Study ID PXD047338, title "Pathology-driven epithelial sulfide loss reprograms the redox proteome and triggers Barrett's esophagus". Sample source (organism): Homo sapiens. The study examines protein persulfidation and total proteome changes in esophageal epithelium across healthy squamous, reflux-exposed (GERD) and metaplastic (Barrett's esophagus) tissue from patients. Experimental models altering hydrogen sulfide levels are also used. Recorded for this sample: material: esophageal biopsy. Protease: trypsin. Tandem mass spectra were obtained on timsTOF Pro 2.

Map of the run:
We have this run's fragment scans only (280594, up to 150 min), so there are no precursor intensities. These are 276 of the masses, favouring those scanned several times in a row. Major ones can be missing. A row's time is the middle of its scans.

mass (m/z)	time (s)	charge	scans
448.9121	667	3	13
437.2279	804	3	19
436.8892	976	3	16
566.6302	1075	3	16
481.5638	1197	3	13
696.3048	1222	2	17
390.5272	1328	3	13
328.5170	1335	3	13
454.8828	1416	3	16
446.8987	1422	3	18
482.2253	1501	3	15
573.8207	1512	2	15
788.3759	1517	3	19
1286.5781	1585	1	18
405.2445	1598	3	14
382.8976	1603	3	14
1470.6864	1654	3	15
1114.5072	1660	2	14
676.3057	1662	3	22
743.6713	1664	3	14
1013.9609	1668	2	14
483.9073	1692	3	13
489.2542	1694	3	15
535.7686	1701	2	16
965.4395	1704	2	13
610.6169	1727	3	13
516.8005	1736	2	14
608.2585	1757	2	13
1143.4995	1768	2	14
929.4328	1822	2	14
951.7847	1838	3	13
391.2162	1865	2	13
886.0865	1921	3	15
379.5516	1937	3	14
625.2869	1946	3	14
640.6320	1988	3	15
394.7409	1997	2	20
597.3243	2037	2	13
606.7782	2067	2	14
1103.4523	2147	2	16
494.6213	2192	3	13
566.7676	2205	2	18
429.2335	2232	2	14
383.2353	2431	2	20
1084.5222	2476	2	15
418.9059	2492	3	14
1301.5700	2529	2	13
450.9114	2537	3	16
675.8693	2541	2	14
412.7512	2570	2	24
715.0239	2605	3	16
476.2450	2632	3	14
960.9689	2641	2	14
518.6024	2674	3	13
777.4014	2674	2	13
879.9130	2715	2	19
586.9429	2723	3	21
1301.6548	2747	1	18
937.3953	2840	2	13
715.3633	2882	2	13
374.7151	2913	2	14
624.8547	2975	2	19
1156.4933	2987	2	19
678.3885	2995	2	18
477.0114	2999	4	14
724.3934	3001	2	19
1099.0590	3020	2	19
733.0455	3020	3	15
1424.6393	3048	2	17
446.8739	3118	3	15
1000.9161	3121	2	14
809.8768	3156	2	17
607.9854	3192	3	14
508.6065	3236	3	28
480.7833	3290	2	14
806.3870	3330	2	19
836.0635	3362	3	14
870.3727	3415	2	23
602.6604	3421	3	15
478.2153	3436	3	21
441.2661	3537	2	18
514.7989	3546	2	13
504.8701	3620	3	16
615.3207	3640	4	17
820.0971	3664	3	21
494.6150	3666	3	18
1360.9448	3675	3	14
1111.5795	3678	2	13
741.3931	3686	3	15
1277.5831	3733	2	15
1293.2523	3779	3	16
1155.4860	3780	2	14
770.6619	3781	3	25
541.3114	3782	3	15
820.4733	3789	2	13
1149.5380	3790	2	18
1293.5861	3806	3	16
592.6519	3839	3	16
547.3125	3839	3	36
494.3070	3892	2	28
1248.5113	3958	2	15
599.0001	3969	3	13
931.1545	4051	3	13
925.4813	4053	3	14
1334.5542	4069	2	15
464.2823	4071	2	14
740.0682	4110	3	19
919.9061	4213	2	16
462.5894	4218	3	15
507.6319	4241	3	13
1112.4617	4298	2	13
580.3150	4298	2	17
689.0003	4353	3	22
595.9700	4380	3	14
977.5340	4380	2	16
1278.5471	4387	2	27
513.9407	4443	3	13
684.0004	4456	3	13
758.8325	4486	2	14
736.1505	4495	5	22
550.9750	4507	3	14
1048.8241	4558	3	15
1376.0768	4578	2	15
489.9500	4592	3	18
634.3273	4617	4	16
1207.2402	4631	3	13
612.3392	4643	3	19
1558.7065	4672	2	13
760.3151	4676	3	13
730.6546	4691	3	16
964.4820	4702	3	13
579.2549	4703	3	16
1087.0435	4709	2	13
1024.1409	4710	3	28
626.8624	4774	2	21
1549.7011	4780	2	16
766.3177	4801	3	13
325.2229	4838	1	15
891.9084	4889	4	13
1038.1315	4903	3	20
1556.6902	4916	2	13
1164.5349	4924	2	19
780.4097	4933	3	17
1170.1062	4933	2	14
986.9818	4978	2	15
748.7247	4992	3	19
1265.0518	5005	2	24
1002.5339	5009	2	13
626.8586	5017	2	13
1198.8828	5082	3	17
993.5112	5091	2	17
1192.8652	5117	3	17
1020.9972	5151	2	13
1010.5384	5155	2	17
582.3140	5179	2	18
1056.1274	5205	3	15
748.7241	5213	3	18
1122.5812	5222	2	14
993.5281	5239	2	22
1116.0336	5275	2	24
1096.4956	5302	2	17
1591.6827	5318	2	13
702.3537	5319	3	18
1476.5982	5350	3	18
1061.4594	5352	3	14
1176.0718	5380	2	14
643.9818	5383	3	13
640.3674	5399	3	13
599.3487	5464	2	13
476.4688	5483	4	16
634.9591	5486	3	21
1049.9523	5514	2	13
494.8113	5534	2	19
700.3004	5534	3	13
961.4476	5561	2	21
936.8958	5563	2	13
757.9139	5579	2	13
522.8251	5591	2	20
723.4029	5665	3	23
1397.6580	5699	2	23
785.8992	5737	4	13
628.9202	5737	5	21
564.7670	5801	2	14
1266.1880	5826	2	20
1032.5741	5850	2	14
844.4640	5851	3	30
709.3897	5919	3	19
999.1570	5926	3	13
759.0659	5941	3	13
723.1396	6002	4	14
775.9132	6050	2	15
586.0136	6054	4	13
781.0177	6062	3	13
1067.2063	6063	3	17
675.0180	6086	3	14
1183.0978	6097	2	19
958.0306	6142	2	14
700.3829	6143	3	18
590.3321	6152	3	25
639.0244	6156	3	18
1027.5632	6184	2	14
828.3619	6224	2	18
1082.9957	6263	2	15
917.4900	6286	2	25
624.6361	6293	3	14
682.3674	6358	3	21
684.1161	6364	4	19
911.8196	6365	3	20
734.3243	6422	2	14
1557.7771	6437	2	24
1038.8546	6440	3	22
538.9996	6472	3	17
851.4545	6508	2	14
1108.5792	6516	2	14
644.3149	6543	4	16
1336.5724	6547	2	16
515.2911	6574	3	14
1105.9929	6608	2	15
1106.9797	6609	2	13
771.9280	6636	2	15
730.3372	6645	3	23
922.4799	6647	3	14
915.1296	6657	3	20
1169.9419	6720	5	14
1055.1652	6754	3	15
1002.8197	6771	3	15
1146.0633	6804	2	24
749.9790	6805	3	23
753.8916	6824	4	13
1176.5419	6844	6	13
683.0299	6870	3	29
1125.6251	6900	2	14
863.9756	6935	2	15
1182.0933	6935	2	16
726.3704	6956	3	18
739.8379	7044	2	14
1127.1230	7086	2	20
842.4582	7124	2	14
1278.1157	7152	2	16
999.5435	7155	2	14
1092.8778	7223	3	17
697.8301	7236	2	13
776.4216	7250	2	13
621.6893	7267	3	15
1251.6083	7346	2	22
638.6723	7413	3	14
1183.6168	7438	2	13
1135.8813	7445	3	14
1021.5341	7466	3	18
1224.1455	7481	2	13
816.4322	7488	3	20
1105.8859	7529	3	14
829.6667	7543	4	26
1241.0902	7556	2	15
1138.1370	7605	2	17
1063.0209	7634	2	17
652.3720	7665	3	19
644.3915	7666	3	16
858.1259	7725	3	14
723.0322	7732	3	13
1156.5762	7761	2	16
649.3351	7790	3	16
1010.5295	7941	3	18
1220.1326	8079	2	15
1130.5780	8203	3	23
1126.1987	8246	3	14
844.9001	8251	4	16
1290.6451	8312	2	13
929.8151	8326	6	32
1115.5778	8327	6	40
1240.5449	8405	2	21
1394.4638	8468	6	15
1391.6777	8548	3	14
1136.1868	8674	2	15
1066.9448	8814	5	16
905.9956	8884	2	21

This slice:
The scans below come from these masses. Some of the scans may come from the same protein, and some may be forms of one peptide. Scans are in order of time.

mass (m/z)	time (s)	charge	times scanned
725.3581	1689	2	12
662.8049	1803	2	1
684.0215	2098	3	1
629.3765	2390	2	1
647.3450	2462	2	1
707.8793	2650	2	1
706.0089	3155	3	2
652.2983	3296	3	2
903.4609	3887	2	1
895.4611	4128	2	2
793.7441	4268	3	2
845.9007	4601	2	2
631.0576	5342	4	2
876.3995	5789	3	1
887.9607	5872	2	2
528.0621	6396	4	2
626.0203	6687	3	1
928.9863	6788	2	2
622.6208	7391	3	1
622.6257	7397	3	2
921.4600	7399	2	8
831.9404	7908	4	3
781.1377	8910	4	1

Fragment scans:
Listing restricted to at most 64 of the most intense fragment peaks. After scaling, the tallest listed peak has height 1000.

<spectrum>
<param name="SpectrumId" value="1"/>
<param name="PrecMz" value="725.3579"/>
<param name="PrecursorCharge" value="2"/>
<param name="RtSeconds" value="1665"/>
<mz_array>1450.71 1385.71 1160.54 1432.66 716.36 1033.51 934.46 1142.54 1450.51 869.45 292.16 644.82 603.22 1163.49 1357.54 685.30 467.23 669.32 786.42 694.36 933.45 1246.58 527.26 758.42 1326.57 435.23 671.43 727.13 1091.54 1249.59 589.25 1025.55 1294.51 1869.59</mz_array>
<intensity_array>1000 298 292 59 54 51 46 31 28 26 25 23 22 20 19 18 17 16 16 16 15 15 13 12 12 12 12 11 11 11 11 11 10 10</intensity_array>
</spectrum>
Possible peptides: {"LSNRPAFM(+15.99)PSEGK": "60%", "ISNRPAFM(+15.99)PSEGK": "25%"}
Annotated peaks for the leading candidate: b8^2+ = 467.23, a7 = 758.42, b7 = 786.42, b8-CH4SO = 869.45, b8 = 933.45, b11 = 1246.58, y11 = 1249.59

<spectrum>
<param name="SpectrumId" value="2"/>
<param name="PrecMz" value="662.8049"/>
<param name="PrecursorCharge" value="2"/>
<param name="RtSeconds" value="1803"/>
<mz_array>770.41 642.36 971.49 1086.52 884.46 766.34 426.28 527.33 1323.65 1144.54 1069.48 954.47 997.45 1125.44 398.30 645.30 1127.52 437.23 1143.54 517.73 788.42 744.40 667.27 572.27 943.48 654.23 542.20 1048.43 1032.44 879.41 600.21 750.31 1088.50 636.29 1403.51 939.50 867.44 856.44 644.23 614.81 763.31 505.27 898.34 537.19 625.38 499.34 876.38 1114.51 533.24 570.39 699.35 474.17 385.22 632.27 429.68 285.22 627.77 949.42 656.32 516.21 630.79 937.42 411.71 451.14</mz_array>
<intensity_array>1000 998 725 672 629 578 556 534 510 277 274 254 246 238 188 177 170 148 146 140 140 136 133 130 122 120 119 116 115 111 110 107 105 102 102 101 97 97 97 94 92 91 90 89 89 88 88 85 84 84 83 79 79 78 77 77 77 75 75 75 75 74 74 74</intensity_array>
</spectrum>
Possible peptides: {"RGVITDQNSDGY": "99%"}
Annotated peaks: b4 = 426.28, b5 = 527.33, y5-H2O = 537.19, b11^2+ = 572.27, b6 = 642.36, b7 = 770.41, b8-NH3 = 867.44, b8 = 884.46, b9-NH3 = 954.47, b9 = 971.49, b10-NH3 = 1069.48, b10 = 1086.52, b11 = 1143.54

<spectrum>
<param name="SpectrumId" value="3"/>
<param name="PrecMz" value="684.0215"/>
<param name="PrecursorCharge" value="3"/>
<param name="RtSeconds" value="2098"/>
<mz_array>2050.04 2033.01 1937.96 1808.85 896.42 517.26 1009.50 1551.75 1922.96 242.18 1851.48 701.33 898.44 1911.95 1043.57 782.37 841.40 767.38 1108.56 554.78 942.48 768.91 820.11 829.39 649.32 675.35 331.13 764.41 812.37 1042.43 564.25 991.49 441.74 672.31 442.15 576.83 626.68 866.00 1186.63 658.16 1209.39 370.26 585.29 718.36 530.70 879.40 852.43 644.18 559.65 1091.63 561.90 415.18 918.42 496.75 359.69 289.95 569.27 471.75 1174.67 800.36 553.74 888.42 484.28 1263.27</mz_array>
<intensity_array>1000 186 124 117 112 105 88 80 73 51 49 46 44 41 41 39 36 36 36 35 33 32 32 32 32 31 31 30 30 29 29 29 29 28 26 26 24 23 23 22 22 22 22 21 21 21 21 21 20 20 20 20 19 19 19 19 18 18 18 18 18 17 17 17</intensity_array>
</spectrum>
Possible peptides: {"LKQESDQLVLNQHPASDK": "99%"}
Annotated peaks: b8^2+ = 471.75, y9-NH3^2+ = 496.75, y5 = 517.26, y10^2+ = 554.78, y12^2+ = 675.35, b6 = 701.33, y14-H2O^2+ = 767.38, y7 = 782.37, b7-NH3 = 812.37, b7 = 829.39, y8-NH3 = 879.40, y8 = 896.42, b8 = 942.48, y9-H2O = 991.49, y9 = 1009.50, y10 = 1108.56, y14 = 1551.75, y16 = 1808.85, p = 2050.04

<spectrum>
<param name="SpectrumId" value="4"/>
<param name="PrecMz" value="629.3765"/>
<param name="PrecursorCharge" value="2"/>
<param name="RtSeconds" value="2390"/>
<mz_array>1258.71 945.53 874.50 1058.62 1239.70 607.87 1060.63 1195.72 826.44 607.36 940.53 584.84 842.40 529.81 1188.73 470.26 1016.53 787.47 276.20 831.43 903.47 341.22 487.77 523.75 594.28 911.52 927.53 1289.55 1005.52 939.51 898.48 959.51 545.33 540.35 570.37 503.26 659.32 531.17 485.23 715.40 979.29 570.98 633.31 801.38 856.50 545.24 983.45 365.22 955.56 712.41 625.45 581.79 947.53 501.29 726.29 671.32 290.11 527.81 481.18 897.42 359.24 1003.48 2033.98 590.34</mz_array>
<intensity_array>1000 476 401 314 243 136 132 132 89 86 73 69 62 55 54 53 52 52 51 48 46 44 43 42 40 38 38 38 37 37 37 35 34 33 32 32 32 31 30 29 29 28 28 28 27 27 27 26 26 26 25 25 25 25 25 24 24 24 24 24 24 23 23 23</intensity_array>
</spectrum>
Possible peptides: {"AKLASLEELKR": "99%"}
Annotated peaks: y9^2+ = 529.81, y4 = 545.33, y6 = 787.47, y7 = 874.50, y8-H2O = 927.53, y8 = 945.53, y9 = 1058.62

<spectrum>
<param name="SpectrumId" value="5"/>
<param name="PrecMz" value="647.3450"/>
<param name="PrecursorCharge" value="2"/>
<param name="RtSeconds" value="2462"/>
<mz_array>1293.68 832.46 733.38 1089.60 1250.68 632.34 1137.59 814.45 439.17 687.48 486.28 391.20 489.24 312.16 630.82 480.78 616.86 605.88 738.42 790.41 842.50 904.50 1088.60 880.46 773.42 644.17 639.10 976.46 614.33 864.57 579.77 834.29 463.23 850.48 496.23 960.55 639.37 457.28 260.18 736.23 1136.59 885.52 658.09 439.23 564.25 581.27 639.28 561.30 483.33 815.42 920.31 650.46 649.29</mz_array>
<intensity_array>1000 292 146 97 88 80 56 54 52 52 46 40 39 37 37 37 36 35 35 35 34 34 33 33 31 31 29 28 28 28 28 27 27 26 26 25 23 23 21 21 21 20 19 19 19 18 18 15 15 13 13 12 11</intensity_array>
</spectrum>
Possible peptides: {"FGEKVTQLTDR": "99%"}
Annotated peaks: y3 = 391.20, internal-KVTQ = 457.28, y8^2+ = 480.78, y4-H2O = 486.28, b5 = 561.30, y5-H2O = 614.33, y5 = 632.34, y6 = 733.38, b7 = 790.41, y7-H2O = 814.45, y7-NH3 = 815.42, y7 = 832.46, y8 = 960.55, y9 = 1089.60, p = 1293.68

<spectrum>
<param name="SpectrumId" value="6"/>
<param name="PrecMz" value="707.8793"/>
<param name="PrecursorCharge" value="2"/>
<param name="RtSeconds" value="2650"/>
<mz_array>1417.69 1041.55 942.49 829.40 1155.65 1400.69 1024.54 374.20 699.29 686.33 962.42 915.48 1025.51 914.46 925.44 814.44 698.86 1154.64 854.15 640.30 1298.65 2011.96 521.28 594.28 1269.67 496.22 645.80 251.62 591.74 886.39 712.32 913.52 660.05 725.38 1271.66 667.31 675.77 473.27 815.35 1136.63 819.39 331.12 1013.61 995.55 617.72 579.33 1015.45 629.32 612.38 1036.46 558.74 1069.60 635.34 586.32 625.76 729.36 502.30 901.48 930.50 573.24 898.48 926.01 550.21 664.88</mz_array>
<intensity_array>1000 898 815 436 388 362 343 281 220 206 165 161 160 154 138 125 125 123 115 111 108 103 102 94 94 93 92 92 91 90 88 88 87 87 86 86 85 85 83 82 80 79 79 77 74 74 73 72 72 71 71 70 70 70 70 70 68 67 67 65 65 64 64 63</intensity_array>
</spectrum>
Compared with scan 3, this peptide measures about 635.30 Da lighter. Shared peaks include scan 3's b7 and b8. Moved by the same mass: that scan's y9 to 374.20 (y3 here), y10 to 473.27 (y4 here).
Possible peptides: {"LKQESDQLVLNQ": "80%"}
Annotated peaks: internal-SDQ = 331.12, y3 = 374.20, y4 = 473.27, b9^2+ = 521.28, b5 = 586.32, b7 = 829.40, y8-H2O = 898.48, b8 = 942.49, b9-NH3 = 1024.54, b9 = 1041.55, b10-H2O = 1136.63, b10 = 1154.64

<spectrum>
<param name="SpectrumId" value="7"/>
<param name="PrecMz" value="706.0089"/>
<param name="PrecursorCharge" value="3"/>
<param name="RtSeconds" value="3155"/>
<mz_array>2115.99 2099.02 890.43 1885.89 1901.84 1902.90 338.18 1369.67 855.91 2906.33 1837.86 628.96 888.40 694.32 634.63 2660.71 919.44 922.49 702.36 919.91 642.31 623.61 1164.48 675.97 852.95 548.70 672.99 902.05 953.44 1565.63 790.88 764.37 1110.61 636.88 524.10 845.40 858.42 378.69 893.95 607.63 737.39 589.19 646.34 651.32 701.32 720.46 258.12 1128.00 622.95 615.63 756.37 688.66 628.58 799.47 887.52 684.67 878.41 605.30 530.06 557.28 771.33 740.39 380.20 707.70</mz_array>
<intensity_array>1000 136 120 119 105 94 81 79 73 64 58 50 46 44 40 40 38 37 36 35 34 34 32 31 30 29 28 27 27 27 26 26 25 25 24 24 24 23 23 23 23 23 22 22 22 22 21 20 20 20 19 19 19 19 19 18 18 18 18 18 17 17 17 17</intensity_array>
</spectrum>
Possible peptides: {"TIQEM(+15.99)QQKLEDFRDYR": "90%"}
Annotated peaks: y2 = 338.18, y5^2+ = 378.69, y8^2+ = 557.28, y14^3+ = 634.63, p-CH4SO^3+ = 684.67, y5 = 756.37, y13-H2O^2+ = 878.41, y10 = 1369.67, y14-CH4SO = 1837.86, y14 = 1901.84, p = 2115.99

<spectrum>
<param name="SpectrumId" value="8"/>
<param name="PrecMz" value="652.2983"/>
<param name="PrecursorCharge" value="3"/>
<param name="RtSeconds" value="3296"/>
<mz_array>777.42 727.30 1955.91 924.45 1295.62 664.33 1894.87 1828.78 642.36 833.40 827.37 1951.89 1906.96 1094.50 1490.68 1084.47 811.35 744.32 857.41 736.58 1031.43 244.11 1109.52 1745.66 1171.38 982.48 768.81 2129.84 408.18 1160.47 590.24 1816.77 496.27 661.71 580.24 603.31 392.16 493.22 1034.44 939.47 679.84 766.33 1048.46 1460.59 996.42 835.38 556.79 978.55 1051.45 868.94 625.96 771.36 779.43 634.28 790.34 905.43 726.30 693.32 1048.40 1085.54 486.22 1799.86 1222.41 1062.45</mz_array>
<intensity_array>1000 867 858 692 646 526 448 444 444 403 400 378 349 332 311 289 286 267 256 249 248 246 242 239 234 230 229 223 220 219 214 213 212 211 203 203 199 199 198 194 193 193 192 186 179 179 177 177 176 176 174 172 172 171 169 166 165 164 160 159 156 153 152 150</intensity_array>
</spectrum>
Possible peptides: {"ENDKQETWM(+15.99)LM(+15.99)ELQK": "90%"}
Annotated peaks: b4^2+ = 244.11, y5 = 664.33, b6-H2O = 726.30, b6 = 744.32, y6 = 777.42, b7-H2O = 827.37, y7 = 924.45, b8 = 1031.43, b9-H2O = 1160.47

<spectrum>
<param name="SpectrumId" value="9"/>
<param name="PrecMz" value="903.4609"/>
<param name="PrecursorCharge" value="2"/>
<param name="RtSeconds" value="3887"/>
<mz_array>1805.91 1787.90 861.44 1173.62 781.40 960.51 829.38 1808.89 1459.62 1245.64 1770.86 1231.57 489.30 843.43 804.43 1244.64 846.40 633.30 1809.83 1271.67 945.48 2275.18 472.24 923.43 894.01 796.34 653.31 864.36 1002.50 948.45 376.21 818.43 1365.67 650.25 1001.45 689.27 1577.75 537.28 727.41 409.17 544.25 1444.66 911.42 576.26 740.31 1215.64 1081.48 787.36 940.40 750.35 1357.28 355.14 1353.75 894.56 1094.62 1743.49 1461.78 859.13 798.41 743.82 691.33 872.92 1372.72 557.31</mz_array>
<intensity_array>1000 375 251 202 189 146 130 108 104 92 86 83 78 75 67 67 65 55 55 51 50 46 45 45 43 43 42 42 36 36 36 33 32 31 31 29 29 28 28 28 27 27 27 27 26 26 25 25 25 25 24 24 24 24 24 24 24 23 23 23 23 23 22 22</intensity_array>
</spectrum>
Possible peptides: {"QFASQANVVGPW(+31.99)IQTK": "40%"}
Annotated peaks: y3 = 376.21, y4 = 489.30, b5-H2O = 544.25, b6 = 633.30, y6 = 804.43, b8-NH3 = 829.38, y7-H2O = 843.43, b8 = 846.40, y7 = 861.44, b9 = 945.48, y8 = 960.51, b10 = 1002.50, y10 = 1173.62, y12 = 1372.72, p = 1805.91

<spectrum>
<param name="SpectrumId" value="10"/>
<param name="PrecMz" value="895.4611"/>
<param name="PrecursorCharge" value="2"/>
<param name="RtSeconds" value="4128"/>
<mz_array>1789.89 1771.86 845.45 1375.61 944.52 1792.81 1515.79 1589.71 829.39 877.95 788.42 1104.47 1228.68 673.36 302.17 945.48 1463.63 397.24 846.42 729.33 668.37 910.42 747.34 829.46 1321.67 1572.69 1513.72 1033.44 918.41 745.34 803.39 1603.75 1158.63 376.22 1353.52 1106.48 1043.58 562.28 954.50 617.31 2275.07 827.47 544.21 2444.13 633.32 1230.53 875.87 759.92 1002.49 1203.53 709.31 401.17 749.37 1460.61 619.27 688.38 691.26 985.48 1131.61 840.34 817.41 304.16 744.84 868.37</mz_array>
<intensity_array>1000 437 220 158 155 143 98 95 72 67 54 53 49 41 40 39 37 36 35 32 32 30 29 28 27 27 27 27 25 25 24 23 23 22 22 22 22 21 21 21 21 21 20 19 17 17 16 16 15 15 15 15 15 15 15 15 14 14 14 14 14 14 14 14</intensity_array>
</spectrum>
Possible peptides: {"QFASQANVVGPW(+15.99)IQTK": "35%"}
Annotated peaks: y3 = 376.22, y5-H2O = 673.36, b7-H2O = 729.33, b7 = 747.34, y14-NH3^2+ = 749.37, y6 = 788.42, b8-NH3 = 829.39, y7 = 845.45, y8 = 944.52, b9 = 945.48, b10-NH3 = 985.48, b10 = 1002.49, y9 = 1043.58, y11 = 1228.68

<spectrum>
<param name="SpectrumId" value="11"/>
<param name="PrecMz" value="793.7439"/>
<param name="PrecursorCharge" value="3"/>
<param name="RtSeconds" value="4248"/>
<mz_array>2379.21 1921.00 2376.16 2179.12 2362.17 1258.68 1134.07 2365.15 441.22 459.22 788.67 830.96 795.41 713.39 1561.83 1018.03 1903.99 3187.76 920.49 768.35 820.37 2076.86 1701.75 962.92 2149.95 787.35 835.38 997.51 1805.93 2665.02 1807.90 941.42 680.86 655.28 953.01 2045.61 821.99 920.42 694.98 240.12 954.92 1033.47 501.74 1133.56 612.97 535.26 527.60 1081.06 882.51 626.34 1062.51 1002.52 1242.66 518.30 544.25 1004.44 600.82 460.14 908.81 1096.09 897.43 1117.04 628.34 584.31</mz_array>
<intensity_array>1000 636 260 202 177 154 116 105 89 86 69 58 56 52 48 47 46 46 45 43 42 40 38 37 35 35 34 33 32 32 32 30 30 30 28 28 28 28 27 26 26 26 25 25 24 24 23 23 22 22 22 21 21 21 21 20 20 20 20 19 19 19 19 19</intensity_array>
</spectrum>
Possible peptides: {"LSGSNPYTTVTPQIINSKW(+15.99)EK": "35%"}
Annotated peaks: b5 = 459.22, b8 = 820.37, y14^2+ = 830.96, y7 = 920.49, y17^2+ = 1018.03, y19-H2O^2+ = 1081.06, b20^2+ = 1117.04, y20^2+ = 1133.56, y10 = 1258.68, y15-H2O = 1805.93, y16-NH3 = 1903.99, y16 = 1921.00, y19 = 2179.12, p = 2379.21

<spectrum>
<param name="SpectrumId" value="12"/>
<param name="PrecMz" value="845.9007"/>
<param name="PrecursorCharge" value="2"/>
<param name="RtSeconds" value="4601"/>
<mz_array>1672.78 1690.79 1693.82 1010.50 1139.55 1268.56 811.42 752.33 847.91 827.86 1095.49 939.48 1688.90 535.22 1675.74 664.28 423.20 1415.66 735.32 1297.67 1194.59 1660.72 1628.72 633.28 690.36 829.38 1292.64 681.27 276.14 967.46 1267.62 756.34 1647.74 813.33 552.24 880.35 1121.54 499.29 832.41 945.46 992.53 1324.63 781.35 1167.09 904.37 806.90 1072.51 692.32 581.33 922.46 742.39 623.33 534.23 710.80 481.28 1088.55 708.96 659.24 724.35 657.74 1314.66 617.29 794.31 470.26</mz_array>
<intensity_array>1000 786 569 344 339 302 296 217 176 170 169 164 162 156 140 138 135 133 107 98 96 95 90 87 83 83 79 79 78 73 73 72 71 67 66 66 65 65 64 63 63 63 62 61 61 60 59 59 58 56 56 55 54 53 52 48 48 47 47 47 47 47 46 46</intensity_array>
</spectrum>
Possible peptides: {"QFFEEAQSTEAYLK": "99%"}
Annotated peaks: b3 = 423.20, b4-H2O = 534.23, b4-NH3 = 535.22, b4 = 552.24, y5 = 623.33, b6 = 752.33, y7 = 811.42, y8-NH3 = 922.46, y8 = 939.48, y9 = 1010.50, y10-H2O = 1121.54, y10 = 1139.55, b11 = 1268.56, y12 = 1415.66, p = 1690.79

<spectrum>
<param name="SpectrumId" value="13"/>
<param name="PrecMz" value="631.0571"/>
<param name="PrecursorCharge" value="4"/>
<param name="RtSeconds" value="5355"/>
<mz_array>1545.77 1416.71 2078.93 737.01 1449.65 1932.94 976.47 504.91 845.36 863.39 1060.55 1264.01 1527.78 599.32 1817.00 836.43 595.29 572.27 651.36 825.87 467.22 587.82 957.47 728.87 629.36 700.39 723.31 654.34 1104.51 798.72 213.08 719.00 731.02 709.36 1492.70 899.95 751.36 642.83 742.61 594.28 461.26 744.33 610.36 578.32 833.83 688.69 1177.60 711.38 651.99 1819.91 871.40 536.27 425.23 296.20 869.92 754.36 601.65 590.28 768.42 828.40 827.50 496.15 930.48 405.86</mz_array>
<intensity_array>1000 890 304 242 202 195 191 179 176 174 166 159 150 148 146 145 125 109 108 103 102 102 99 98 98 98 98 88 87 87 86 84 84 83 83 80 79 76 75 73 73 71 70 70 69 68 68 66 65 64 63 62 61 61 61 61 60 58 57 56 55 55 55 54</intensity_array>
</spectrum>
Possible peptides: {"ISIEM(+15.99)N(+0.98)GTLEDQLSHLKQYER": "90%"}
Annotated peaks: b3-H2O = 296.20, b4-H2O = 425.23, y3 = 467.22, b5-H2O = 572.27, y9-H2O^2+ = 578.32, b5 = 590.28, y4 = 595.29, y10-NH3^2+ = 642.83, y10^2+ = 651.36, b7-H2O = 744.33, b8-H2O = 845.36, b8 = 863.39, b16^2+ = 899.95, y16-H2O^2+ = 957.47, b9 = 976.47, y8 = 1060.55, y18^2+ = 1104.51, y11 = 1416.71, y12-H2O = 1527.78, y12 = 1545.77

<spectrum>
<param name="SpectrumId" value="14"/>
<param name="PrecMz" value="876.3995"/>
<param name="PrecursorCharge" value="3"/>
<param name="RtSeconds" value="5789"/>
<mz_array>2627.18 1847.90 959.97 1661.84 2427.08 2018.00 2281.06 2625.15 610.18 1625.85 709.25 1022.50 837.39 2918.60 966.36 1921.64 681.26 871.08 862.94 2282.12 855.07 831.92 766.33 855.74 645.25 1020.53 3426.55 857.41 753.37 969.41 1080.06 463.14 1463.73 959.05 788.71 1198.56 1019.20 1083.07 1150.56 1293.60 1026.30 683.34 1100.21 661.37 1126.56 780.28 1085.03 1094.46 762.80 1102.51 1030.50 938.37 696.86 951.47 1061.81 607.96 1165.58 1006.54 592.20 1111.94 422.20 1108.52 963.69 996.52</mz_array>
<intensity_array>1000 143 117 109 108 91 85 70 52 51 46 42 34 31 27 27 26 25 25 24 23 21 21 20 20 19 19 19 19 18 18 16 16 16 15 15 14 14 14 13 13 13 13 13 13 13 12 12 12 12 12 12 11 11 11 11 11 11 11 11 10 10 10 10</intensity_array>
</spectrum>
Possible peptides: {"AEM(+15.99)DM(+15.99)VAWGVDLASVEQHINSHR": "90%"}
Annotated peaks: b4 = 463.14, b5 = 610.18, b6-CH4SO = 645.25, b6 = 709.25, y13^2+ = 753.37, b7 = 780.28, p-CH4SO^3+ = 855.07, a8 = 938.37, y17-NH3^2+ = 951.47, y17^2+ = 959.97, b8 = 966.36, y9-NH3 = 1102.51, y15 = 1661.84, y16 = 1847.90, y18 = 2018.00, y21 = 2427.08, p = 2627.18

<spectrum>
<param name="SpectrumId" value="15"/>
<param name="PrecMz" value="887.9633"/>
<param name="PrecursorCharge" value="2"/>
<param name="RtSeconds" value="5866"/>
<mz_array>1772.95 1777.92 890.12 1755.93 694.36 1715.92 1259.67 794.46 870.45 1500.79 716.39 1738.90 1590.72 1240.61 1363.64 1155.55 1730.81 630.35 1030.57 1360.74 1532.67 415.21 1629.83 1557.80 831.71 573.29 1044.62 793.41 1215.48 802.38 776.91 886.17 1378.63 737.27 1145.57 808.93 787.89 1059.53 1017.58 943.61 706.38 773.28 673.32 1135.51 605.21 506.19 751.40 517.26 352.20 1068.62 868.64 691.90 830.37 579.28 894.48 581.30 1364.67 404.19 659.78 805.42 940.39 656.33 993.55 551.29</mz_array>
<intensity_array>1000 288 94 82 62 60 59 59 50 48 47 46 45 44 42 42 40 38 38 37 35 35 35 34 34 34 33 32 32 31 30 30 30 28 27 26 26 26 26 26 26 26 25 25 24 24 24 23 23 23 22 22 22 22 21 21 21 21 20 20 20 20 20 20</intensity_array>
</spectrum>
Possible peptides: {"SIVDYKPNLDLLEQQ": "60%"}
Annotated peaks: b4 = 415.21, y4 = 517.26, b10^2+ = 573.29, y5 = 630.35, b6 = 706.38, y13^2+ = 787.89, b9 = 1030.57, b10 = 1145.57, b13 = 1500.79, y13-NH3 = 1557.80

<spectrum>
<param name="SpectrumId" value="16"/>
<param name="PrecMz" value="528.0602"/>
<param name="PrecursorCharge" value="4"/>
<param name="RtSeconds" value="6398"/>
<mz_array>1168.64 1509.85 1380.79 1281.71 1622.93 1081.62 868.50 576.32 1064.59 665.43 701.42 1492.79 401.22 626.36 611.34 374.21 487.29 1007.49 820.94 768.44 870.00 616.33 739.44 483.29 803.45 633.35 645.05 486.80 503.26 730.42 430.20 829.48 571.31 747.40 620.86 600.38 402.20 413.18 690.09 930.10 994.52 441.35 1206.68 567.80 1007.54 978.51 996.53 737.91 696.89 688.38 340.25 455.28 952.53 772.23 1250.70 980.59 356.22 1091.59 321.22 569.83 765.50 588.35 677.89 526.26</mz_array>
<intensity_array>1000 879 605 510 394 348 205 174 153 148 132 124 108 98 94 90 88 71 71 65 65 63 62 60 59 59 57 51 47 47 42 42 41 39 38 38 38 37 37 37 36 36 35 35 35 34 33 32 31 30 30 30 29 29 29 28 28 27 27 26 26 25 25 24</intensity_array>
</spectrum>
Possible peptides: {"LM(+15.99)LLLEVISGERLPKPER": "99%"}
Annotated peaks: internal-LLE = 356.22, b3 = 374.21, y3 = 401.22, internal-SGER = 430.20, b4 = 487.29, y10-NH3^2+ = 576.32, b5 = 600.38, y5 = 626.36, y6 = 739.44, y14-NH3^2+ = 803.45, y15^2+ = 868.50, y9-NH3 = 1064.59, y9 = 1081.62, y10 = 1168.64, y11 = 1281.71, y12 = 1380.79, y13-NH3 = 1492.79, y13 = 1509.85, y14 = 1622.93

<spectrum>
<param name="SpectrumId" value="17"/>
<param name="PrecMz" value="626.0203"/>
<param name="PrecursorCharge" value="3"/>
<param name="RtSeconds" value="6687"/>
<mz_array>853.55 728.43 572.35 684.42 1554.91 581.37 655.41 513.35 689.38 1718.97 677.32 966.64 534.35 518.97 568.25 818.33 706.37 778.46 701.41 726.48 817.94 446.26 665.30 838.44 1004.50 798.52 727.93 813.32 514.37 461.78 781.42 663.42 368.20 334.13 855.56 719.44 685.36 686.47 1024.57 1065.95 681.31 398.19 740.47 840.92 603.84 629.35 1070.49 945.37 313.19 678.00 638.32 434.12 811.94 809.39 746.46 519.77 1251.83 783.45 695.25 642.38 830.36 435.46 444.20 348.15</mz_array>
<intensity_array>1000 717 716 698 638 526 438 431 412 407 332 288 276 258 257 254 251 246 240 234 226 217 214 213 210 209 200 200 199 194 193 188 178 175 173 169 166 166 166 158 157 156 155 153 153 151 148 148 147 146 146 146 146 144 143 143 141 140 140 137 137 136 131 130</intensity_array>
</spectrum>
Possible peptides: {"ASYTSGLETLLNIPIKR": "90%"}
Annotated peaks: y4 = 513.35, y14^3+ = 518.97, y9^2+ = 534.35, y11^2+ = 655.41, y6 = 740.47, y7 = 853.55, y8 = 966.64, y14 = 1554.91

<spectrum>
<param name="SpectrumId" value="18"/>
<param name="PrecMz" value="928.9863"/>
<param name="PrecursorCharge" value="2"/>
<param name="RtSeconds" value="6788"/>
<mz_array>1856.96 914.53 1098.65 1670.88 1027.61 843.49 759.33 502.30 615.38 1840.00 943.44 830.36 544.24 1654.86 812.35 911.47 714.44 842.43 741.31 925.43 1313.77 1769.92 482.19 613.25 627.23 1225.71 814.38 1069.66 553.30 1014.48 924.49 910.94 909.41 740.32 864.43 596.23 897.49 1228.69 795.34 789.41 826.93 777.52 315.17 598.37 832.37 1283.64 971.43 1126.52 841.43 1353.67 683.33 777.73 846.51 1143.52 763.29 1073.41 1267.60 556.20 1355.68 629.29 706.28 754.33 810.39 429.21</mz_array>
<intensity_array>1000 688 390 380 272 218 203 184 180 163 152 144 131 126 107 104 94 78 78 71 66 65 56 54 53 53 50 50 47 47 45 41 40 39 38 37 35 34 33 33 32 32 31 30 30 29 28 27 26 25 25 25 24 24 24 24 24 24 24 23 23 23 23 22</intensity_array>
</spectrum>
Possible peptides: {"SVQNDSQAIAEVLNQLK": "99%"}
Annotated peaks: b3 = 315.17, b4 = 429.21, y4 = 502.30, b5 = 544.24, b6-H2O = 613.25, y5 = 615.38, y6 = 714.44, b7-H2O = 741.31, b7 = 759.33, b8-H2O = 812.35, y15-H2O^2+ = 826.93, b8 = 830.36, y7 = 843.49, y8-NH3 = 897.49, y8 = 914.53, b9-H2O = 925.43, b9 = 943.44, b10 = 1014.48, y9 = 1027.61, y10 = 1098.65, b11-NH3 = 1126.52, b11 = 1143.52, y12 = 1313.77, b13 = 1355.68, y15 = 1670.88, y16 = 1769.92, p = 1856.96

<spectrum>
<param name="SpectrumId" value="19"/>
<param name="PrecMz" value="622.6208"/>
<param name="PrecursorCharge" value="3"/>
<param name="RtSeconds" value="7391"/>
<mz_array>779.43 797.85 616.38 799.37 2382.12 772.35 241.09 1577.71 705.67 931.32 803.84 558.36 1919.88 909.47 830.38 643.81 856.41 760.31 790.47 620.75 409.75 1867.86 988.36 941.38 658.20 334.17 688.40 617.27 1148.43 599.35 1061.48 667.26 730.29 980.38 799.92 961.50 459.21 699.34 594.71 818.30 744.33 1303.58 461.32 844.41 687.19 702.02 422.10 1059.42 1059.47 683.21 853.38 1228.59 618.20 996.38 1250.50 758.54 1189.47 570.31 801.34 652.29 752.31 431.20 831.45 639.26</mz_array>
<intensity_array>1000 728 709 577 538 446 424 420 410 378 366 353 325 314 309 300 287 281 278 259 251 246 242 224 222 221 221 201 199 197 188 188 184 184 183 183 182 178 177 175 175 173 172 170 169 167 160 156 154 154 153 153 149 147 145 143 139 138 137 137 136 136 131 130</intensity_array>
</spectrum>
Possible peptides: unassigned

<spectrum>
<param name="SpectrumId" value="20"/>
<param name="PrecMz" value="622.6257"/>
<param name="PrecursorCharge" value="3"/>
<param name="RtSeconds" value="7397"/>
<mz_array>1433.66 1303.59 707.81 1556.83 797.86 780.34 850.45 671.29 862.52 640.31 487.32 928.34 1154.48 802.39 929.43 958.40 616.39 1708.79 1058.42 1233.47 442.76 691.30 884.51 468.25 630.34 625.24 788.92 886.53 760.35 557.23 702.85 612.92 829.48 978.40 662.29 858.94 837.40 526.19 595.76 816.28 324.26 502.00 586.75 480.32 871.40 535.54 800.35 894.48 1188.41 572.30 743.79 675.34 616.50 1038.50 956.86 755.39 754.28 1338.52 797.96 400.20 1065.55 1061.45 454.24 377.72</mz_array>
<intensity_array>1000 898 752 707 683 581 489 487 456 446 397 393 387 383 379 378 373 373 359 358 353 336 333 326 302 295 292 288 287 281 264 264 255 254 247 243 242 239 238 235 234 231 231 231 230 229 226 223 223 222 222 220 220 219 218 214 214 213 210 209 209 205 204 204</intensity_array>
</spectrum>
Possible peptides: {"SAIYQLEEEYENLLK plus an aluminium ion in place of three protons (+23.958 Da), site not determined": "40%"}
Annotated peaks: y4 = 487.32, y9-H2O^2+ = 586.75, y9^2+ = 595.76, y11-NH3^2+ = 707.81, y12^2+ = 797.86, b8 = 958.40, b10-NH3 = 1233.47, y10 = 1303.59

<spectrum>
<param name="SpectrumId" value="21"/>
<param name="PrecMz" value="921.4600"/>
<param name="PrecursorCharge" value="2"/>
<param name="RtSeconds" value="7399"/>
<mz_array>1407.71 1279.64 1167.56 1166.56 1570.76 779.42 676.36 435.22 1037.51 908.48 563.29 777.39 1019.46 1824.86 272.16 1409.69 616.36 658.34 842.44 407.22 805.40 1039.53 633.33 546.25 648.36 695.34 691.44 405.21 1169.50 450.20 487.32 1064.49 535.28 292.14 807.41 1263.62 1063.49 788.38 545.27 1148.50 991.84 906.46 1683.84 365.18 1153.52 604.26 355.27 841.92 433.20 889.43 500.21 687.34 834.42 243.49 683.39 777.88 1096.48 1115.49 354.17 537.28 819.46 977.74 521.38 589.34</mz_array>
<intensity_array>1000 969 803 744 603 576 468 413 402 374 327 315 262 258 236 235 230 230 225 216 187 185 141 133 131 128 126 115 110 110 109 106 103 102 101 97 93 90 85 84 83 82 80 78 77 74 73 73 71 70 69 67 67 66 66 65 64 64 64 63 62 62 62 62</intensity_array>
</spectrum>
Possible peptides: {"SAIYQLEEEYENLLK": "99%"}
Annotated peaks: b3 = 272.16, y3-H2O = 355.27, internal-IYQ = 405.21, b4 = 435.22, y4 = 487.32, a5 = 535.28, b5-H2O = 545.27, b5-NH3 = 546.25, b5 = 563.29, y5 = 616.36, b6-H2O = 658.34, b6 = 676.36, y11-H2O^2+ = 695.34, y6 = 779.42, b7-NH3 = 788.38, b7 = 805.40, y13^2+ = 842.44, y7 = 908.48, y8 = 1037.51, b9 = 1063.49, b9 M+1 = 1064.49, y9 = 1166.56, y9 M+1 = 1167.56, y10 = 1279.64, y11 = 1407.71, y12 = 1570.76, y13 = 1683.84

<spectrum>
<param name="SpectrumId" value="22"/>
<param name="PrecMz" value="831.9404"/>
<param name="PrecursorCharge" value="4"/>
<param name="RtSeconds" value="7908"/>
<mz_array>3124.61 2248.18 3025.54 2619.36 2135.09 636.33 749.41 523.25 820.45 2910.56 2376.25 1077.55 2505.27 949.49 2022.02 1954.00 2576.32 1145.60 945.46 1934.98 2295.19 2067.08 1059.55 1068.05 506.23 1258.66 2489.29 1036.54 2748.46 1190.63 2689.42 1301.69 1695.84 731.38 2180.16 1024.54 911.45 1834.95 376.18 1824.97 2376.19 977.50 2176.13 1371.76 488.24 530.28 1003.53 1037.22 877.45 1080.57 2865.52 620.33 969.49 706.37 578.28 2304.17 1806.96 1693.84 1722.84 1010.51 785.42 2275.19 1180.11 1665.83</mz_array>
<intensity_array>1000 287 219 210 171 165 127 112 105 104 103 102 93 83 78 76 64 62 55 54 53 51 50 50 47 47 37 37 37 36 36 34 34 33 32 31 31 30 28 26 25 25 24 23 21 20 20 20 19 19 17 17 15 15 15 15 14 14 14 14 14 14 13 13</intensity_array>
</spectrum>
Possible peptides: {"SIVDYKPNLDLLEQQHQLIQEALIFDNK": "99%"}
Annotated peaks: y3 = 376.18, y4-NH3 = 506.23, y4 = 523.25, y9-H2O^2+ = 530.28, b5 = 578.28, y5 = 636.33, b6 = 706.37, y6 = 749.41, b7-H2O = 785.42, y7 = 820.45, y8 = 949.49, y16^2+ = 977.50, y9-H2O = 1059.55, b18^2+ = 1068.05, y9 = 1077.55, b20-NH3^2+ = 1180.11, y10 = 1190.63, b11 = 1258.66, y15 = 1824.97, y16 = 1954.00, b17 = 2022.02, y17 = 2067.08, b18 = 2135.09, y18 = 2180.16, b19 = 2248.18, y19 = 2295.19, b20 = 2376.25, b21 = 2505.27, b22 = 2576.32, y22 = 2619.36, b23 = 2689.42, y25 = 3025.54, y26 = 3124.61

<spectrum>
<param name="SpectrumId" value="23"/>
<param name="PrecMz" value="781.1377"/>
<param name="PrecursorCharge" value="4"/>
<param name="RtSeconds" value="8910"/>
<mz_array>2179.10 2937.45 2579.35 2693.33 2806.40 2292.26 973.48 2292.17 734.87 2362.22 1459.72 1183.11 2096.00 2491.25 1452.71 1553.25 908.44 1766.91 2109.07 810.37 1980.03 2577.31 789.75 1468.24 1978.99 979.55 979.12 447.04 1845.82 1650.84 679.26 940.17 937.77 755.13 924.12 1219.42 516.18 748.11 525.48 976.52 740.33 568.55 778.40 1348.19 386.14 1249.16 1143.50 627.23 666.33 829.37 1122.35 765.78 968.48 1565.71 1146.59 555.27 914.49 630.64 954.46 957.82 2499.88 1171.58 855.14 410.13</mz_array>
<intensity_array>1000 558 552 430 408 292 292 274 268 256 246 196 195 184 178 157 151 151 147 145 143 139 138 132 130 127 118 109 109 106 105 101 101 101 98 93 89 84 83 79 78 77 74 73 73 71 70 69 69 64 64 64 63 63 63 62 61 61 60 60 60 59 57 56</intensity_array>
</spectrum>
Against scan 18, the neutral mass is about 1264.56 Da heavier. The peaks in common include that scan's b11. Moved by the same mass: scan 18's y6 to 1978.99 (y17 here), y8 to 2179.10 (y19 here), y9 to 2292.17 (y20 here).
Possible peptides: {"SVQNDSQAIAEVLNQLKDM(+15.99)LANFRGSEK": "60%"}
Annotated peaks: y8 = 908.44, b18-H2O^2+ = 968.48, b11 = 1143.50, y20^2+ = 1146.59, b14-NH3 = 1452.71, y26-NH3^2+ = 1459.72, y26^2+ = 1468.24, y15 = 1766.91, y17 = 1978.99, y19 = 2179.10, y20 = 2292.17, y22 = 2491.25, y24 = 2693.33

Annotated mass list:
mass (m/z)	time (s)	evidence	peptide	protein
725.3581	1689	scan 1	LSNRPAFM(+15.99)PSEGK (I or L uncertain)	ACTN4 (or a close relative)
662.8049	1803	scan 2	RGVITDQNSDGY	DSP
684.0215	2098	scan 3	LKQESDQLVLNQHPASDK	DSP
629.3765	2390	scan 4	AKLASLEELKR	DSP
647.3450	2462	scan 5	FGEKVTQLTDR	DSP
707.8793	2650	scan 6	LKQESDQLVLNQ (uncertain)	DSP, if the peptide is right
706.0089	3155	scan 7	TIQEM(+15.99)QQKLEDFRDYR	ACTN4
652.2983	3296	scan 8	ENDKQETWM(+15.99)LM(+15.99)ELQK	DSP
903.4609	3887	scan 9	QFASQANVVGPW(+31.99)IQTK (only a guess)	ACTN4, if the peptide is right
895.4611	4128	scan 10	QFASQANVVGPW(+15.99)IQTK (only a guess)	ACTN4, if the peptide is right
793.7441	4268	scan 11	LSGSNPYTTVTPQIINSKW(+15.99)EK (only a guess)	ACTN4, if the peptide is right
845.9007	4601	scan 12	QFFEEAQSTEAYLK	DSP
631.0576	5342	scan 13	ISIEM(+15.99)N(+0.98)GTLEDQLSHLKQYER	ACTN4
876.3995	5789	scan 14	AEM(+15.99)DM(+15.99)VAWGVDLASVEQHINSHR	DSP
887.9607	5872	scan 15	SIVDYKPNLDLLEQQ (uncertain)	ACTN4, if the peptide is right
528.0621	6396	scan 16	LM(+15.99)LLLEVISGERLPKPER	ACTN4
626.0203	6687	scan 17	ASYTSGLETLLNIPIKR	DSP
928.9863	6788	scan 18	SVQNDSQAIAEVLNQLK	DSP
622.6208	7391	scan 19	unlabelled	-
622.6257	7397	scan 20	SAIYQLEEEYENLLK with an aluminium ion in place of three protons (+23.958 Da) (unlocalised) (only a guess)	DSP, if the peptide is right
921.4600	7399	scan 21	SAIYQLEEEYENLLK	DSP
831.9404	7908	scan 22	SIVDYKPNLDLLEQQHQLIQEALIFDNK	ACTN4
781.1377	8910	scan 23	SVQNDSQAIAEVLNQLKDM(+15.99)LANFRGSEK (uncertain)	DSP, if the peptide is right

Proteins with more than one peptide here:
- Scans 1, 7, 13, 16 and 22: 5 peptides of Alpha-actinin-4 (ACTN4, O43707). These scans cover residues 84-101, 324-339, 366-378 and 675-723 of its 911 residues. 1 of the peptides could also come from a close relative. Scans 9, 10, 11 and 15 may belong here too.
- Scans 2, 3, 4, 5, 8, 12, 14, 17, 18 and 21: 10 peptides of Desmoplakin (DSP, P15924). These scans cover residues 45-56, 200-222, 246-260, 329-346, 380-393, 660-674, 711-727, 856-866, 966-982 and 1074-1084 of its 2871 residues. Scans 6, 20 and 23 may belong here too.